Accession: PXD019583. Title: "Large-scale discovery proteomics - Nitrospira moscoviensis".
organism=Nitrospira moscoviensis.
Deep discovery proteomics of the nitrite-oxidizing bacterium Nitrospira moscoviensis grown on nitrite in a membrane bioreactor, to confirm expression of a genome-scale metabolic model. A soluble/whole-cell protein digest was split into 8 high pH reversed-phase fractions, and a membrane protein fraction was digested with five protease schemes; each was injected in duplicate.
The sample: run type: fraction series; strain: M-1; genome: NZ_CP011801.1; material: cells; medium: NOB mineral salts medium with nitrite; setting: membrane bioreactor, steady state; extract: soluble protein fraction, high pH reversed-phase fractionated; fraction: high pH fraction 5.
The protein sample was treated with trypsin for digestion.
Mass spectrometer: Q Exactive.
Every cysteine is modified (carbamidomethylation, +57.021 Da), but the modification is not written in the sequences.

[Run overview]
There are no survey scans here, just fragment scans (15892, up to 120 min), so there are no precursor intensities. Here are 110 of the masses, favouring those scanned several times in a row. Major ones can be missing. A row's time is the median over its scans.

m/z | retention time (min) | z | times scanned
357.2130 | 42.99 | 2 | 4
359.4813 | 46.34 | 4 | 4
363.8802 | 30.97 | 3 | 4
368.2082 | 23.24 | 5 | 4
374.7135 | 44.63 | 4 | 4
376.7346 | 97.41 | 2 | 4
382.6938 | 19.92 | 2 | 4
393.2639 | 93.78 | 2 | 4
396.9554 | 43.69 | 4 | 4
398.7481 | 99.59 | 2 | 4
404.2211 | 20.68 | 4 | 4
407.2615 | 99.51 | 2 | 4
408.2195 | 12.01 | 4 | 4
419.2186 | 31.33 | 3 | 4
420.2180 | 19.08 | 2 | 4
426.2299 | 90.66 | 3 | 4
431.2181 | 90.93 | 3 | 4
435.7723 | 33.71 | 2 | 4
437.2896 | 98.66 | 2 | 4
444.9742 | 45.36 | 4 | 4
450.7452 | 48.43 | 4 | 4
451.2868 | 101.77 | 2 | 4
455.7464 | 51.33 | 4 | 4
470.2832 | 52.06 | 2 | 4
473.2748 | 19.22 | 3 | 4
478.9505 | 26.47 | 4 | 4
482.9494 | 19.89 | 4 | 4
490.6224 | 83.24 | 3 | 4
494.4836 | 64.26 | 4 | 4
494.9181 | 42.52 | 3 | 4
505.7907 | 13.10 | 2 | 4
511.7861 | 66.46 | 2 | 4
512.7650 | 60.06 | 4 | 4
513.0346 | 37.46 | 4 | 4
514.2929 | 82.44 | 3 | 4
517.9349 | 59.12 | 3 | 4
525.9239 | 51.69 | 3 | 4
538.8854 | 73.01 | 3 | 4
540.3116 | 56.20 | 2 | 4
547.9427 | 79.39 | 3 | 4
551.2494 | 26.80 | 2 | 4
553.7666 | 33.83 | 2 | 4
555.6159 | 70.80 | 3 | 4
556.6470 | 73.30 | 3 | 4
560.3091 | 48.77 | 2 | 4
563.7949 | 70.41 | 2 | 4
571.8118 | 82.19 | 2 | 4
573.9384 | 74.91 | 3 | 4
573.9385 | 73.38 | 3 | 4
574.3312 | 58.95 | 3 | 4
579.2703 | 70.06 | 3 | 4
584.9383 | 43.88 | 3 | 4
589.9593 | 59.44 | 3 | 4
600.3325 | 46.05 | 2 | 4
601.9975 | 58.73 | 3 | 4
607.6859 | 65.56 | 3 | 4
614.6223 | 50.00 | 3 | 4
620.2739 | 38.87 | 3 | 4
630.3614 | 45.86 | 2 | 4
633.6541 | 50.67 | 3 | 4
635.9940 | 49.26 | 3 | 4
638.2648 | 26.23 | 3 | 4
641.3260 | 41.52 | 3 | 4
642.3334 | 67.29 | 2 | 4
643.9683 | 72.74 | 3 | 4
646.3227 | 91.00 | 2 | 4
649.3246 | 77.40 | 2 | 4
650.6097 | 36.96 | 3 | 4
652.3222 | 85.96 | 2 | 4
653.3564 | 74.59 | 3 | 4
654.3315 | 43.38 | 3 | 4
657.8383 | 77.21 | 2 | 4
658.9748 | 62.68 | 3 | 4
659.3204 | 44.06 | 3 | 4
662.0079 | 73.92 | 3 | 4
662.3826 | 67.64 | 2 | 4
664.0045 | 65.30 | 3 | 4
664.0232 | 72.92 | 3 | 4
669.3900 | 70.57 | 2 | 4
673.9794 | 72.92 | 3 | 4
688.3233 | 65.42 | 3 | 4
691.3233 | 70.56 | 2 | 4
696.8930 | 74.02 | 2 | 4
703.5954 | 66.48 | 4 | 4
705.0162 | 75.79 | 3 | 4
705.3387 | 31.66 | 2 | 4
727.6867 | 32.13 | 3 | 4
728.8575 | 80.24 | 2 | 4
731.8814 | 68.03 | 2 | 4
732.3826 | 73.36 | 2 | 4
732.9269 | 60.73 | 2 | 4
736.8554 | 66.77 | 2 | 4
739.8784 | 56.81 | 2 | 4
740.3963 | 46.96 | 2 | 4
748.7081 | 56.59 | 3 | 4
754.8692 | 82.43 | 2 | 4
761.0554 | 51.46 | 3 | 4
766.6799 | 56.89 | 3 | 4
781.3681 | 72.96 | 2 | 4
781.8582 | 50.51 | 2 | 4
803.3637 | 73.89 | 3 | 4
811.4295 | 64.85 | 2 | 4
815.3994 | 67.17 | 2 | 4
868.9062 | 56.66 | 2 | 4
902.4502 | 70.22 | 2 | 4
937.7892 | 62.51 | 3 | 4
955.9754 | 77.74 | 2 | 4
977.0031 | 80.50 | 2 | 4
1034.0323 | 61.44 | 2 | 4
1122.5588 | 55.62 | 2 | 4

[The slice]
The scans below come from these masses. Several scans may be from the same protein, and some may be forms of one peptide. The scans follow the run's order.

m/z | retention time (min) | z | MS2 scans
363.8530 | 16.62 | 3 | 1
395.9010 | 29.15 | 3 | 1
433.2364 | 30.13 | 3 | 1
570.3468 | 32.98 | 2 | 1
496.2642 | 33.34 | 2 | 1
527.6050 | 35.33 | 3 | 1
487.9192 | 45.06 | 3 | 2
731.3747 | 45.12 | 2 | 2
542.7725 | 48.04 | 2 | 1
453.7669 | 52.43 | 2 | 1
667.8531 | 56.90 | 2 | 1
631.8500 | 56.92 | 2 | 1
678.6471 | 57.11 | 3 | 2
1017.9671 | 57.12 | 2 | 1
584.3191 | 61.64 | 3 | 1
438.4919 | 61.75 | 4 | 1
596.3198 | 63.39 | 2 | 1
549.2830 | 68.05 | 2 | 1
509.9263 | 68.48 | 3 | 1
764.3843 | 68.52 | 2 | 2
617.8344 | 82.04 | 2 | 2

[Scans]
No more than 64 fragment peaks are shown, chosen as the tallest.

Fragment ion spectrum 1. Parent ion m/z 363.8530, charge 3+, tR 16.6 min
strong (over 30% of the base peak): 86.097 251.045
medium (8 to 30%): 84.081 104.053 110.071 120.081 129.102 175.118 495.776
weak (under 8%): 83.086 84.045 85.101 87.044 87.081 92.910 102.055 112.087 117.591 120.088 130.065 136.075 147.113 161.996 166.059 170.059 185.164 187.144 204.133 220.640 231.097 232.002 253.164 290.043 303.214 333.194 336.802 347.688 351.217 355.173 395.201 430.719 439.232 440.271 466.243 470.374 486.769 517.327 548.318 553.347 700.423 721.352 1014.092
Call: MEEFLHKR (confident, 99%)
Peak identities: immonium E-H2O = 84.045, immonium K-NH3 = 84.081, immonium L/I = 86.097, immonium E = 102.055, immonium M = 104.053, immonium H = 110.071, immonium R-NH3 = 112.087, immonium F = 120.081, y1 = 175.118, y3^2 = 220.640, y2 = 303.214, y3 = 440.271, y4 = 553.347, y5 = 700.423

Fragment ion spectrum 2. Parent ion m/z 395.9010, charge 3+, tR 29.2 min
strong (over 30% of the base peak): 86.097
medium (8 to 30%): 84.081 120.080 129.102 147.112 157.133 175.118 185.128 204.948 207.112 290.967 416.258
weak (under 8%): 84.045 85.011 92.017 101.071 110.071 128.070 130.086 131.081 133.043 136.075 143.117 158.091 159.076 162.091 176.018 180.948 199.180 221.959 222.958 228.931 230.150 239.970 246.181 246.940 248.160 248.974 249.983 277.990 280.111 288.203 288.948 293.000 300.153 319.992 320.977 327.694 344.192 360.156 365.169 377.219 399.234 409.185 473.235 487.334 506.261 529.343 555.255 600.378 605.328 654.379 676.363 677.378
Call: TNKEIALQLR (confident, 99%)
Peak identities: immonium E-H2O = 84.045, immonium K-NH3 = 84.081, immonium L/I = 86.097, immonium Q = 101.071, y1-NH3 = 158.091, y1 = 175.118, y2 = 288.203, b3 = 344.192, y3-NH3 = 399.234, y3 = 416.258, b4 = 473.235, y4 = 529.343, y5 = 600.378

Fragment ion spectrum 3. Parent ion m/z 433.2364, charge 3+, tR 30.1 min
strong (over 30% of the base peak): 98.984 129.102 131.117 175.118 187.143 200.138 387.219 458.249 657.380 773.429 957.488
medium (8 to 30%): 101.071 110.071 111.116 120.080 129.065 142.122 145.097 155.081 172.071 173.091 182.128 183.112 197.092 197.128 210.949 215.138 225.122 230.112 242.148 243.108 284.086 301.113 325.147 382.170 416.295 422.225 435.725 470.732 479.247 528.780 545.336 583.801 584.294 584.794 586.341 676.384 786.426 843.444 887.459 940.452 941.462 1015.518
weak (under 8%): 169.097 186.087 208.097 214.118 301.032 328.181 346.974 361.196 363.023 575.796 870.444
Call: IQVNGEAKPWR (confident, 99%)
Peak identities: immonium Q = 101.071, y1 = 175.118, b2-NH3 = 225.122, b2 = 242.148, internal NGE = 301.113, y2 = 361.196, y7^2 = 422.225, y3 = 458.249, y8-NH3^2 = 470.732, y8^2 = 479.247, y9^2 = 528.780, y10-H2O^2 = 583.801, y10-NH3^2 = 584.294, y10-NH3^2 isotope = 584.794, y4 = 586.341, y5 = 657.380, y6 = 786.426, y7 = 843.444, y8-NH3 = 940.452, y8-NH3 isotope = 941.462, y8 = 957.488

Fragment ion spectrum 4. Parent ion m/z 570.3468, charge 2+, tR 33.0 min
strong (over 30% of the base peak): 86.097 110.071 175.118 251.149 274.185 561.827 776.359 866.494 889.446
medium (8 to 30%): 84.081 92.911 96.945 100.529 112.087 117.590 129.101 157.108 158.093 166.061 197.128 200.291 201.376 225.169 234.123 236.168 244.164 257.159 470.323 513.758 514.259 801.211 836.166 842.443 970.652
Call: RLLAVSPEVR (possible, 60%)
Peak identities: immonium L/I = 86.097, immonium R-NH3 = 112.087, y1-H2O = 157.108, y1-NH3 = 158.093, y1 = 175.118, y2-NH3 = 257.159, y2 = 274.185, p-NH3^2 = 561.827, b8 = 866.494

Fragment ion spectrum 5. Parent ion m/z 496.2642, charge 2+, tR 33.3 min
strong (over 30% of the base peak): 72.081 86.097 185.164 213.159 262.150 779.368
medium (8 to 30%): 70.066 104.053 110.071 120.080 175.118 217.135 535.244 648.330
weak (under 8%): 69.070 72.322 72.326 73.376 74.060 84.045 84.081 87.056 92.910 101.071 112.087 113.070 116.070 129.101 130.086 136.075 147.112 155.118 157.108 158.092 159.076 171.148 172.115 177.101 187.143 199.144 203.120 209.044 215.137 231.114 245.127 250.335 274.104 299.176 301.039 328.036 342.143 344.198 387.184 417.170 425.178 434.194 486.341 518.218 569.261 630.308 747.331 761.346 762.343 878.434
Call: IVMLTGDSR (confident, 99%)
Peak identities: immonium V = 72.081, immonium T = 74.060, immonium L/I = 86.097, immonium M = 104.053, immonium R-NH3 = 112.087, y1-H2O = 157.108, y1-NH3 = 158.092, internal TG = 159.076, y1 = 175.118, a2 = 185.164, internal LT-CO = 187.143, internal VM-CO = 203.120, b2 = 213.159, internal LT = 215.137, internal VM = 231.114, y2 = 262.150, internal TGD = 274.104, b3 = 344.198, internal LTGD = 387.184, y4-NH3 = 417.170, y4 = 434.194, y5-NH3 = 518.218, y5 = 535.244, y6 = 648.330, y7-NH3 = 762.343, y7 = 779.368, y8 = 878.434

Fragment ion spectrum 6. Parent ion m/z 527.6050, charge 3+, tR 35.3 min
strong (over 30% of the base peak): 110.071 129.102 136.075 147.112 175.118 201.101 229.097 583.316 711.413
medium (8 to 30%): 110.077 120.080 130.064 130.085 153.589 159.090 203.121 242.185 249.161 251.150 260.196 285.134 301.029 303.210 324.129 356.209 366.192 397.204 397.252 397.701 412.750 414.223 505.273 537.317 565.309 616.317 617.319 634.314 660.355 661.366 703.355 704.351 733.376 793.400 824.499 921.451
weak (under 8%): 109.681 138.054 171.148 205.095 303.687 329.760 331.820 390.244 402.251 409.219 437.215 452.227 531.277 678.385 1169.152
Call: YIHFVSTVEDSKR (confident, 99%)
Peak identities: immonium H = 110.071, immonium F = 120.080, immonium Y = 136.075, y1 = 175.118, a2 = 249.161, y2 = 303.210, y3 = 390.244, y8-H2O^2 = 452.227, y4 = 505.273, y5-H2O = 616.317, y5 = 634.314, b5 = 660.355, y6 = 733.376, y8 = 921.451

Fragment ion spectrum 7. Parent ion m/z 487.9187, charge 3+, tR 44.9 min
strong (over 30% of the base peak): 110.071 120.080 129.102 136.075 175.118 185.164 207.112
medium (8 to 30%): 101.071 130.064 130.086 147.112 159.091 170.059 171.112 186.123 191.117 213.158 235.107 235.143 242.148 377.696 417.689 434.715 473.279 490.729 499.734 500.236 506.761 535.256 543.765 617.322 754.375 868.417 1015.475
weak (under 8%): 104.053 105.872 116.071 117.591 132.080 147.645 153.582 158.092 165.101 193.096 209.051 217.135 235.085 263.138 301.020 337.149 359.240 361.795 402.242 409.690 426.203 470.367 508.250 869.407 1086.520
Call: LVYAFNHEEAIR (confident, 99%)
Peak identities: immonium H = 110.071, immonium F = 120.080, immonium Y = 136.075, y1-NH3 = 158.092, y1 = 175.118, a2 = 185.164, internal YA-CO = 207.112, b2 = 213.158, internal YA = 235.107, internal VY-CO = 235.143, internal VY = 263.138, y3 = 359.240, y6^2 = 377.696, y7-NH3^2 = 426.203, y7^2 = 434.715, y8-NH3^2 = 499.734, y8^2 = 508.250, y9-NH3^2 = 535.256, y9^2 = 543.765, y5 = 617.322, y6 = 754.375, y7 = 868.417, y9 = 1086.520

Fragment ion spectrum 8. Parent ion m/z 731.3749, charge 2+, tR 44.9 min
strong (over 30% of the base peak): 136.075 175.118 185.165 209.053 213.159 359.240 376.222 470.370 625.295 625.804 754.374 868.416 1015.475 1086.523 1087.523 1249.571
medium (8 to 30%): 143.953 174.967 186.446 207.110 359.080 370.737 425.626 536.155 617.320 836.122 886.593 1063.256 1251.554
The same neutral mass as scan 7, in a different charge state and at about the same time. Recurring here: that scan's b2, y1, y3, y5, y6, y7 and y9.
Call: LVYAFNHEEAIR (confident, 99%)
Peak identities: immonium Y = 136.075, y1 = 175.118, a2 = 185.165, b2 = 213.159, y3 = 359.240, b3 = 376.222, y5 = 617.320, y10^2 = 625.295, y6 = 754.374, y7 = 868.416, y8 = 1015.475, y9 = 1086.523, y9 isotope = 1087.523, y10 = 1249.571

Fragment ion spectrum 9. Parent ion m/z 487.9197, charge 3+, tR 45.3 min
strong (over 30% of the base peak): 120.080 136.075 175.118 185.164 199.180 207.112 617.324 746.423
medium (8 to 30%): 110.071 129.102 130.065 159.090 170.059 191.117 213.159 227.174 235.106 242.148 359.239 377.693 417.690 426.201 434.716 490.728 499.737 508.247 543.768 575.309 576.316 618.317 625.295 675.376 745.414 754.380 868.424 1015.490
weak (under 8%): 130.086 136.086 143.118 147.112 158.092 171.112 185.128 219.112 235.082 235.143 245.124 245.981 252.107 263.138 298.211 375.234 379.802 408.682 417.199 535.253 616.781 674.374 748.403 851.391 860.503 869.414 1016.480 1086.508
Same neutral mass as scan 8, in a different charge state and at about the same time. Recurring here: that scan's b2, y1, y3, y5, y6, y7, y8 and y10^2.
Call: LVYAFNHEEAIR (confident, 99%)
Peak identities: immonium H = 110.071, immonium F = 120.080, immonium Y = 136.075, y1-NH3 = 158.092, y1 = 175.118, internal AI = 185.128, a2 = 185.164, internal AF-CO = 191.117, internal YA-CO = 207.112, b2 = 213.159, internal AF = 219.112, internal YA = 235.106, internal VY-CO = 235.143, internal NH = 252.107, internal VY = 263.138, y3 = 359.239, y6^2 = 377.693, y10^3 = 417.199, y7-NH3^2 = 426.201, y7^2 = 434.716, y8-NH3^2 = 499.737, y8^2 = 508.247, y9-NH3^2 = 535.253, y9^2 = 543.768, b5-H2O = 576.316, y10-NH3^2 = 616.781, y5 = 617.324, y10^2 = 625.295, y6 = 754.380, y7-NH3 = 851.391, y7 = 868.424, y8 = 1015.490

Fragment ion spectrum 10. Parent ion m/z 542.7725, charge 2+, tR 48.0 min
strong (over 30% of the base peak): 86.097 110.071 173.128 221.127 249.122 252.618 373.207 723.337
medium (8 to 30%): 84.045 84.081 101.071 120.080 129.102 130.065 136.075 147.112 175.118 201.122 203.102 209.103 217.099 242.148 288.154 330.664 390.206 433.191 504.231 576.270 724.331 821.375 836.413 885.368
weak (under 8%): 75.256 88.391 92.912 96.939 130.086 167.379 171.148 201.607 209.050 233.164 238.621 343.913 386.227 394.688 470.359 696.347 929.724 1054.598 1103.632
Call: TFLFGESQR (confident, 99%)
Peak identities: immonium E-H2O = 84.045, immonium L/I = 86.097, immonium Q = 101.071, immonium F = 120.080, y1 = 175.118, a2 = 221.127, b2 = 249.122, y3 = 390.206, y5 = 576.270, y6 = 723.337, y7 = 836.413

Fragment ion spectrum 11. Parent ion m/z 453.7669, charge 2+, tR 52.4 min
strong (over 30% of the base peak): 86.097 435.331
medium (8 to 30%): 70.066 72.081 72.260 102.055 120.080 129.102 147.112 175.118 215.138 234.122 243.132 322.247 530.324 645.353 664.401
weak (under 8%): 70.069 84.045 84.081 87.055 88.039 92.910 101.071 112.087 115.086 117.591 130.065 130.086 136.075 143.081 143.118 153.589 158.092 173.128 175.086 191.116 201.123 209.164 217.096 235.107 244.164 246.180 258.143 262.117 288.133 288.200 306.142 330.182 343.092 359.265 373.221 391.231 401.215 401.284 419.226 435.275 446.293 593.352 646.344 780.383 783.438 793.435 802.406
Call: LEAFSLVK (confident, 99%)
Peak identities: immonium V = 72.081, immonium E-H2O = 84.045, immonium K-NH3 = 84.081, immonium L/I = 86.097, immonium E = 102.055, immonium F = 120.080, y1-H2O = 129.102, y1-NH3 = 130.086, y1 = 147.112, internal SL-CO = 173.128, internal SL = 201.123, a2 = 215.138, internal FS-H2O = 217.096, internal FS = 235.107, b2 = 243.132, y2 = 246.180, internal AFS-H2O = 288.133, internal AFS = 306.142, y3 = 359.265, internal AFSL = 419.226, y4 = 446.293, y6 = 664.401, y7 = 793.435

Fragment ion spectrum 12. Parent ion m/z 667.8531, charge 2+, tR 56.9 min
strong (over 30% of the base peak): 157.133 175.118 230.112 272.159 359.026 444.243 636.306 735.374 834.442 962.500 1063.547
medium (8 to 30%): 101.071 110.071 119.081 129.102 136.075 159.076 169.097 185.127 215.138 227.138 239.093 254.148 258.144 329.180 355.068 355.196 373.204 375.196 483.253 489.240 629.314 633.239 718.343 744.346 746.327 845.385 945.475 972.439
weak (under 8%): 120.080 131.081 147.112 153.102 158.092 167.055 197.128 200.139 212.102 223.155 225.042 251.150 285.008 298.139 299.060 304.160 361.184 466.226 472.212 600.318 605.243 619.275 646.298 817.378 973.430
Call: TGLTQVVFNAER (confident, 99%)
Peak identities: immonium Q = 101.071, immonium F = 120.080, a2 = 131.081, y1-NH3 = 158.092, b2 = 159.076, y1 = 175.118, internal LT-H2O = 197.128, internal TQ-H2O = 212.102, internal LT = 215.138, internal TQ = 230.112, b3-H2O = 254.148, b3 = 272.159, y2 = 304.160, internal TQV = 329.180, b4-H2O = 355.196, internal VFN = 361.184, b4 = 373.204, y3 = 375.196, y4-NH3 = 472.212, b5-H2O = 483.253, y4 = 489.240, y5-NH3 = 619.275, y5 = 636.306, y6-NH3 = 718.343, y6 = 735.374, y7 = 834.442, y8-NH3 = 945.475, y8 = 962.500, y9 = 1063.547

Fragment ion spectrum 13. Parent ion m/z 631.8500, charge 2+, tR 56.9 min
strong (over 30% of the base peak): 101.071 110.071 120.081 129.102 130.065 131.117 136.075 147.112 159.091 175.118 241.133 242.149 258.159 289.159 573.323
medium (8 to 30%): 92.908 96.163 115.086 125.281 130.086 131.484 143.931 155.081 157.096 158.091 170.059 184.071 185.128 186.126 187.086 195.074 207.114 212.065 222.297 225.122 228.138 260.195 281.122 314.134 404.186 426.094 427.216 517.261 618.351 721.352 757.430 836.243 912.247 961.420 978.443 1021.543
Call: LQTYALPSELK (confident, 99%)
Peak identities: immonium Q = 101.071, y1-H2O = 129.102, y1-NH3 = 130.086, immonium Y = 136.075, y1 = 147.112, b2-NH3 = 225.122, b2 = 242.149, y2 = 260.195, internal PSE = 314.134, internal LPSE = 427.216, y5 = 573.323, y7 = 757.430, y9 = 1021.543

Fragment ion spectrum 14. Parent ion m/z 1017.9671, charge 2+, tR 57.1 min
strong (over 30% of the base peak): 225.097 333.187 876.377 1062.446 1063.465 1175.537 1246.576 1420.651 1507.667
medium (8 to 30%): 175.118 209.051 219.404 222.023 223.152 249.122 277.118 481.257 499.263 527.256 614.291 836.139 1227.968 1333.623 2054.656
Call: EFLHSSSALWGNEQDSAR as its M+1 isotope (confident, 99%)
Peak identities: y1 = 175.118, internal HS = 225.097, a2 = 249.122, b2 = 277.118, y3 = 333.187, a4 = 499.263, b4 = 527.256, b5 = 614.291, y8 = 876.377, y9 = 1062.446, y10 = 1175.537, y11 = 1246.576, y13 = 1420.651, y14 = 1507.667

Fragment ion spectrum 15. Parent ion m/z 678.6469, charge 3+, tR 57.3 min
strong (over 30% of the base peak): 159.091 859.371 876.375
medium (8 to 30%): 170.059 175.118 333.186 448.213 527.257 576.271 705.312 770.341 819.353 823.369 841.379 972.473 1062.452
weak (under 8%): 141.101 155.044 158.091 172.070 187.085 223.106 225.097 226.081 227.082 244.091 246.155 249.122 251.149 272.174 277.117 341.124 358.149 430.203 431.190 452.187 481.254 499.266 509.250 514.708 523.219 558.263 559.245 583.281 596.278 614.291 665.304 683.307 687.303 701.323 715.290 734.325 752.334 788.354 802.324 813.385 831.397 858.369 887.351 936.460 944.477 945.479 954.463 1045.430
Call: EFLHSSSALWGNEQDSAR (confident, 99%)
Peak identities: y1-NH3 = 158.091, immonium W = 159.091, internal GN = 172.070, y1 = 175.118, internal HS = 225.097, internal NE-H2O = 226.081, internal NE = 244.091, y2 = 246.155, a2 = 249.122, internal LH = 251.149, b2 = 277.117, y3 = 333.186, internal WGN = 358.149, b8^2 = 430.203, y4-NH3 = 431.190, y4 = 448.213, a4 = 499.266, b4-H2O = 509.250, y9-NH3^2 = 523.219, b4 = 527.257, y5-H2O = 558.263, y5-NH3 = 559.245, y5 = 576.271, b5-H2O = 596.278, b5 = 614.291, b6-H2O = 683.307, y6-H2O = 687.303, b6 = 701.323, y6 = 705.312, b7-H2O = 770.341, b7 = 788.354, y7-NH3 = 802.324, y7 = 819.353, b8-H2O = 841.379, y8-H2O = 858.369, y8 = 876.375, a9 = 944.477, a9 isotope = 945.479, b9-H2O = 954.463, b9 = 972.473, y9-NH3 = 1045.430, y9 = 1062.452

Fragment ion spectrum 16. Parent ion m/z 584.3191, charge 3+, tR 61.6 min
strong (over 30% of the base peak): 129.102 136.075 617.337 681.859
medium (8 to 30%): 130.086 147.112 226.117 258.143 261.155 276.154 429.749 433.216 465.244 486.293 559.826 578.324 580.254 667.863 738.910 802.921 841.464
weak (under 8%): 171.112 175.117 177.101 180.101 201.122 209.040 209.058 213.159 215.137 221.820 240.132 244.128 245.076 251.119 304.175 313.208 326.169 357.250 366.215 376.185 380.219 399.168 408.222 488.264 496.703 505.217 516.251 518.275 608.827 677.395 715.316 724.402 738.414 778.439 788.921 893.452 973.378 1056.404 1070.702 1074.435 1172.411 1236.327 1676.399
Call: RRPYSVVLFDEIEK (confident, 99%)
Peak identities: y1-H2O = 129.102, y1-NH3 = 130.086, immonium Y = 136.075, y1 = 147.112, internal VL = 213.159, internal DE = 245.076, y2-H2O = 258.143, y2 = 276.154, b2 = 313.208, internal LFD = 376.185, b6^2 = 380.219, b7^2 = 429.749, b8^2 = 486.293, y4 = 518.275, b9^2 = 559.826, b10-NH3^2 = 608.827, b10^2 = 617.337, b11^2 = 681.859, y13-H2O^2 = 788.921, b13^2 = 802.921, b7-NH3 = 841.464, y7 = 893.452

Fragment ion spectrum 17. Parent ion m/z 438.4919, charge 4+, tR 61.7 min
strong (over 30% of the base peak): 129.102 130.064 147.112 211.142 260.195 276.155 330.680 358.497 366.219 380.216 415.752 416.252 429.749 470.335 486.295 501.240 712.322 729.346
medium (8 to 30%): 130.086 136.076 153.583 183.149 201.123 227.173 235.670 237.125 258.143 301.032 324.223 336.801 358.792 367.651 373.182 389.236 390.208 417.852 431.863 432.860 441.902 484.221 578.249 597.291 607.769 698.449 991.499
The same neutral mass as scan 16, in a different charge state and at about the same time. Recurring here: that scan's b6^2, b7^2, b8^2, y1 and y2.
Call: RRPYSVVLFDEIEK (confident, 99%)
Peak identities: y1-H2O = 129.102, y1-NH3 = 130.086, immonium Y = 136.076, y1 = 147.112, y2-H2O = 258.143, y2 = 276.155, b5^2 = 330.680, b6^2 = 380.216, y3 = 389.236, b7^2 = 429.749, b8^2 = 486.295

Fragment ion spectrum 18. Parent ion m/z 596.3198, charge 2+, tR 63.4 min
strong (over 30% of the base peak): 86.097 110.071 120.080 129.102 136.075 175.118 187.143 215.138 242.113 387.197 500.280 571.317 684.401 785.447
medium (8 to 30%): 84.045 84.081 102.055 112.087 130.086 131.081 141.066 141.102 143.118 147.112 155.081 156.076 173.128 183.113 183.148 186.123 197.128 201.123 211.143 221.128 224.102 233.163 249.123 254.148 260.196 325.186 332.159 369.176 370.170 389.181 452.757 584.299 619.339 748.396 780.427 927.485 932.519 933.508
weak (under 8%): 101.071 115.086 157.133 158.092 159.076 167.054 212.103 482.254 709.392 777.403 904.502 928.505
Call: GTTFTLALPDR (confident, 99%)
Peak identities: immonium L/I = 86.097, immonium R-NH3 = 112.087, immonium F = 120.080, a2 = 131.081, b2-H2O = 141.066, y1-NH3 = 158.092, b2 = 159.076, y1 = 175.118, internal LP-CO = 183.148, internal TL-CO = 187.143, internal TL-H2O = 197.128, internal LP = 211.143, internal TL = 215.138, internal TF-CO = 221.128, b3-H2O = 242.113, internal TF = 249.123, y3-NH3 = 370.170, y3 = 387.197, b4-H2O = 389.181, y4 = 500.280, y5 = 571.317, y6 = 684.401, y7 = 785.447, y8 = 932.519

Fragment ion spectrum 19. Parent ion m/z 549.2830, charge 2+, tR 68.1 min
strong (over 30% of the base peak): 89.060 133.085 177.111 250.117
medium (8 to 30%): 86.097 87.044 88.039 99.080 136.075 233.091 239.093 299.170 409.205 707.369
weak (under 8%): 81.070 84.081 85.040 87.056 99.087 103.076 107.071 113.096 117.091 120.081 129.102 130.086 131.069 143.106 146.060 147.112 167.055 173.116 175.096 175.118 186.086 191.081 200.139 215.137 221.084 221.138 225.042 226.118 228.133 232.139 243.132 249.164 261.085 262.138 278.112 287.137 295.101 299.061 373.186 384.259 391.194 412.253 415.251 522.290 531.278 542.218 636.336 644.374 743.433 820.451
Call: NYLANIFDK (confident, 99%)
Peak identities: immonium K-NH3 = 84.081, immonium L/I = 86.097, a1 = 87.056, immonium D = 88.039, immonium F = 120.081, y1-H2O = 129.102, y1-NH3 = 130.086, immonium Y = 136.075, y1 = 147.112, a2 = 250.117, b2-NH3 = 261.085, y2 = 262.138, b2 = 278.112, internal LAN = 299.170, b3-H2O = 373.186, b3 = 391.194, y3 = 409.205, internal LANI = 412.253, y4 = 522.290, y5 = 636.336, y6 = 707.369, y7 = 820.451

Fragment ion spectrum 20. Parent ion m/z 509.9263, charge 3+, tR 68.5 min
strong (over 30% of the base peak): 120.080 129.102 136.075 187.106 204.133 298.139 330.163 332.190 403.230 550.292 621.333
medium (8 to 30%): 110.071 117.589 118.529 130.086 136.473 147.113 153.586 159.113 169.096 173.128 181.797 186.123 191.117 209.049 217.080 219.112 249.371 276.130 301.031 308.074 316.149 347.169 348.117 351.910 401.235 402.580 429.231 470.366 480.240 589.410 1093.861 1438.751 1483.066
Call: VSEIYDSIAFAGAGK (confident, 99%)
Peak identities: immonium F = 120.080, y1-H2O = 129.102, y1-NH3 = 130.086, immonium Y = 136.075, y1 = 147.113, a2 = 159.113, b2-H2O = 169.096, y2-H2O = 186.123, b2 = 187.106, internal AF-CO = 191.117, y2 = 204.133, internal SE = 217.080, internal AF = 219.112, internal FAG = 276.130, b3-H2O = 298.139, b3 = 316.149, internal SEI = 330.163, y4 = 332.190, internal AFAG = 347.169, a4 = 401.235, y5 = 403.230, b4 = 429.231, y6 = 550.292, y7 = 621.333

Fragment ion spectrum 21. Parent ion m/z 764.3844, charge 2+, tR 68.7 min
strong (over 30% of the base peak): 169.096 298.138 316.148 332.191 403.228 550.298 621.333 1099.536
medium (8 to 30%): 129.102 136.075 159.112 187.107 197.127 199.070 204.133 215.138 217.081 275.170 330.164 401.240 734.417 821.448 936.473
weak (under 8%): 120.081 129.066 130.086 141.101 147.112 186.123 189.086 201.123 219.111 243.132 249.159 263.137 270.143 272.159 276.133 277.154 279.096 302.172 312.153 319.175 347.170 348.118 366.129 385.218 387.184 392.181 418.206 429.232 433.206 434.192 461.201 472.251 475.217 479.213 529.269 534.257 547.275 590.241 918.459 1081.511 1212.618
Same neutral mass as scan 20, in a different charge state and at about the same time. Shared peaks include scan 20's b3, b4, y1, y2, y4, y5, y6 and y7.
Call: VSEIYDSIAFAGAGK (confident, 99%)
Peak identities: immonium F = 120.081, internal AG = 129.066, y1-H2O = 129.102, y1-NH3 = 130.086, immonium Y = 136.075, y1 = 147.112, a2 = 159.112, b2-H2O = 169.096, y2-H2O = 186.123, b2 = 187.107, internal SE-CO = 189.086, internal SE-H2O = 199.070, internal SI = 201.123, y2 = 204.133, internal EI-CO = 215.138, internal SE = 217.081, internal AF = 219.111, internal EI = 243.132, internal IY-CO = 249.159, internal SIA = 272.159, y3 = 275.170, internal FAG = 276.133, internal IY = 277.154, internal YD = 279.096, b3-H2O = 298.138, internal SEI-H2O = 312.153, b3 = 316.148, internal SEI = 330.164, y4 = 332.191, internal AFAG = 347.170, internal YDS-H2O = 348.118, internal YDS = 366.129, internal DSIA = 387.184, internal IYD = 392.181, a4 = 401.240, y5 = 403.228, b4 = 429.232, internal IYDS = 479.213, y6 = 550.298, y7 = 621.333, y8 = 734.417, y9 = 821.448, y10-H2O = 918.459, y10 = 936.473, y11 = 1099.536, y12 = 1212.618

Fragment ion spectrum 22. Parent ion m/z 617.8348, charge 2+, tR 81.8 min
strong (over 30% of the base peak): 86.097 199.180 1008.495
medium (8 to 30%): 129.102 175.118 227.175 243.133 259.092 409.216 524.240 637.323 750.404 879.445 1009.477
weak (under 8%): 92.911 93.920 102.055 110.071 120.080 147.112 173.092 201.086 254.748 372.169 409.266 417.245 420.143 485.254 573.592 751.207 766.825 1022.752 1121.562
Call: LIEEILDYAR (confident, 99%)
Peak identities: immonium L/I = 86.097, immonium E = 102.055, y1 = 175.118, a2 = 199.180, b2 = 227.175, internal IE = 243.133, internal EE = 259.092, internal IEE = 372.169, y3 = 409.216, b4 = 485.254, y4 = 524.240, y5 = 637.323, y6 = 750.404, y7 = 879.445, y8 = 1008.495, y9 = 1121.562

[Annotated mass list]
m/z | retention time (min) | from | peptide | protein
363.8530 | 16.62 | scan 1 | MEEFLHKR | clpC
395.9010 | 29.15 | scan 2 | TNKEIALQLR | devR
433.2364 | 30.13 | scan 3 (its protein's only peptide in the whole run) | IQVNGEAKPWR | Thiamine biosynthesis protein ThiS (Modular protein) (A0A0K2GG74) (rests on one peptide)
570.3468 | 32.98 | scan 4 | RLLAVSPEVR (uncertain) | devR, if the peptide is right
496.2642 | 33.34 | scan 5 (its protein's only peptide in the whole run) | IVMLTGDSR | actP (rests on one peptide)
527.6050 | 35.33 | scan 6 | YIHFVSTVEDSKR | Putative RNA-metabolising metallo-beta-lactamase (A0A0K2G6T0)
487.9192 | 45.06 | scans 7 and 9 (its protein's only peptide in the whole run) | LVYAFNHEEAIR | Uncharacterized protein (A0A0K2GJT0) (rests on one peptide)
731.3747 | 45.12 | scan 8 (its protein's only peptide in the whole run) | LVYAFNHEEAIR | Uncharacterized protein (A0A0K2GJT0) (rests on one peptide)
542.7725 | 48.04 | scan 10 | TFLFGESQR | recG
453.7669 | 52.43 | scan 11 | LEAFSLVK | recG
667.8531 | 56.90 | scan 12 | TGLTQVVFNAER | aspS
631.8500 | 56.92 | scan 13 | LQTYALPSELK | clpC
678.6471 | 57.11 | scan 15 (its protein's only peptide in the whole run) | EFLHSSSALWGNEQDSAR | Putative Response regulator with HD domain (A0A0K2GAG8) (rests on one peptide)
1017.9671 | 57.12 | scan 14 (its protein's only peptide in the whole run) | EFLHSSSALWGNEQDSAR as its M+1 isotope | Putative Response regulator with HD domain (A0A0K2GAG8) (rests on one peptide)
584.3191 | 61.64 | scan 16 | RRPYSVVLFDEIEK | clpC
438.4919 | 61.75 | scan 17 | RRPYSVVLFDEIEK | clpC
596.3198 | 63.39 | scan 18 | GTTFTLALPDR | histidine kinase (A0A0K2GAB1)
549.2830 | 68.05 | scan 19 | NYLANIFDK | devR
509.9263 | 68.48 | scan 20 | VSEIYDSIAFAGAGK | prcA
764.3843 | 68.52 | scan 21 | VSEIYDSIAFAGAGK | prcA
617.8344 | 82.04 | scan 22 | LIEEILDYAR | histidine kinase (A0A0K2GAB1)

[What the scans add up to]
- Scans 1, 13, 16 and 17: 3 peptides of Negative regulator of genetic competence ClpC/MecB (clpC, A0A0K2GD33). These scans cover residues 401-411, 499-506 and 605-618 of its 808 residues.
- Scans 2 and 19: 2 peptides of Transcriptional regulatory protein DevR (DosR) (devR, A0A0K2G7Q0). These scans cover residues 173-182 and 190-198 of its 224 residues. Scan 4 may belong here too.
- Scans 10 and 11: 2 peptides of ATP-dependent DNA helicase RecG (recG, A0A0K2G9Y6). These scans cover residues 581-589 and 794-801 of its 832 residues.
- Scans 18 and 22: 2 peptides of histidine kinase (NITMOv2_1387, A0A0K2GAB1). These scans cover residues 538-547 and 699-709 of its 747 residues.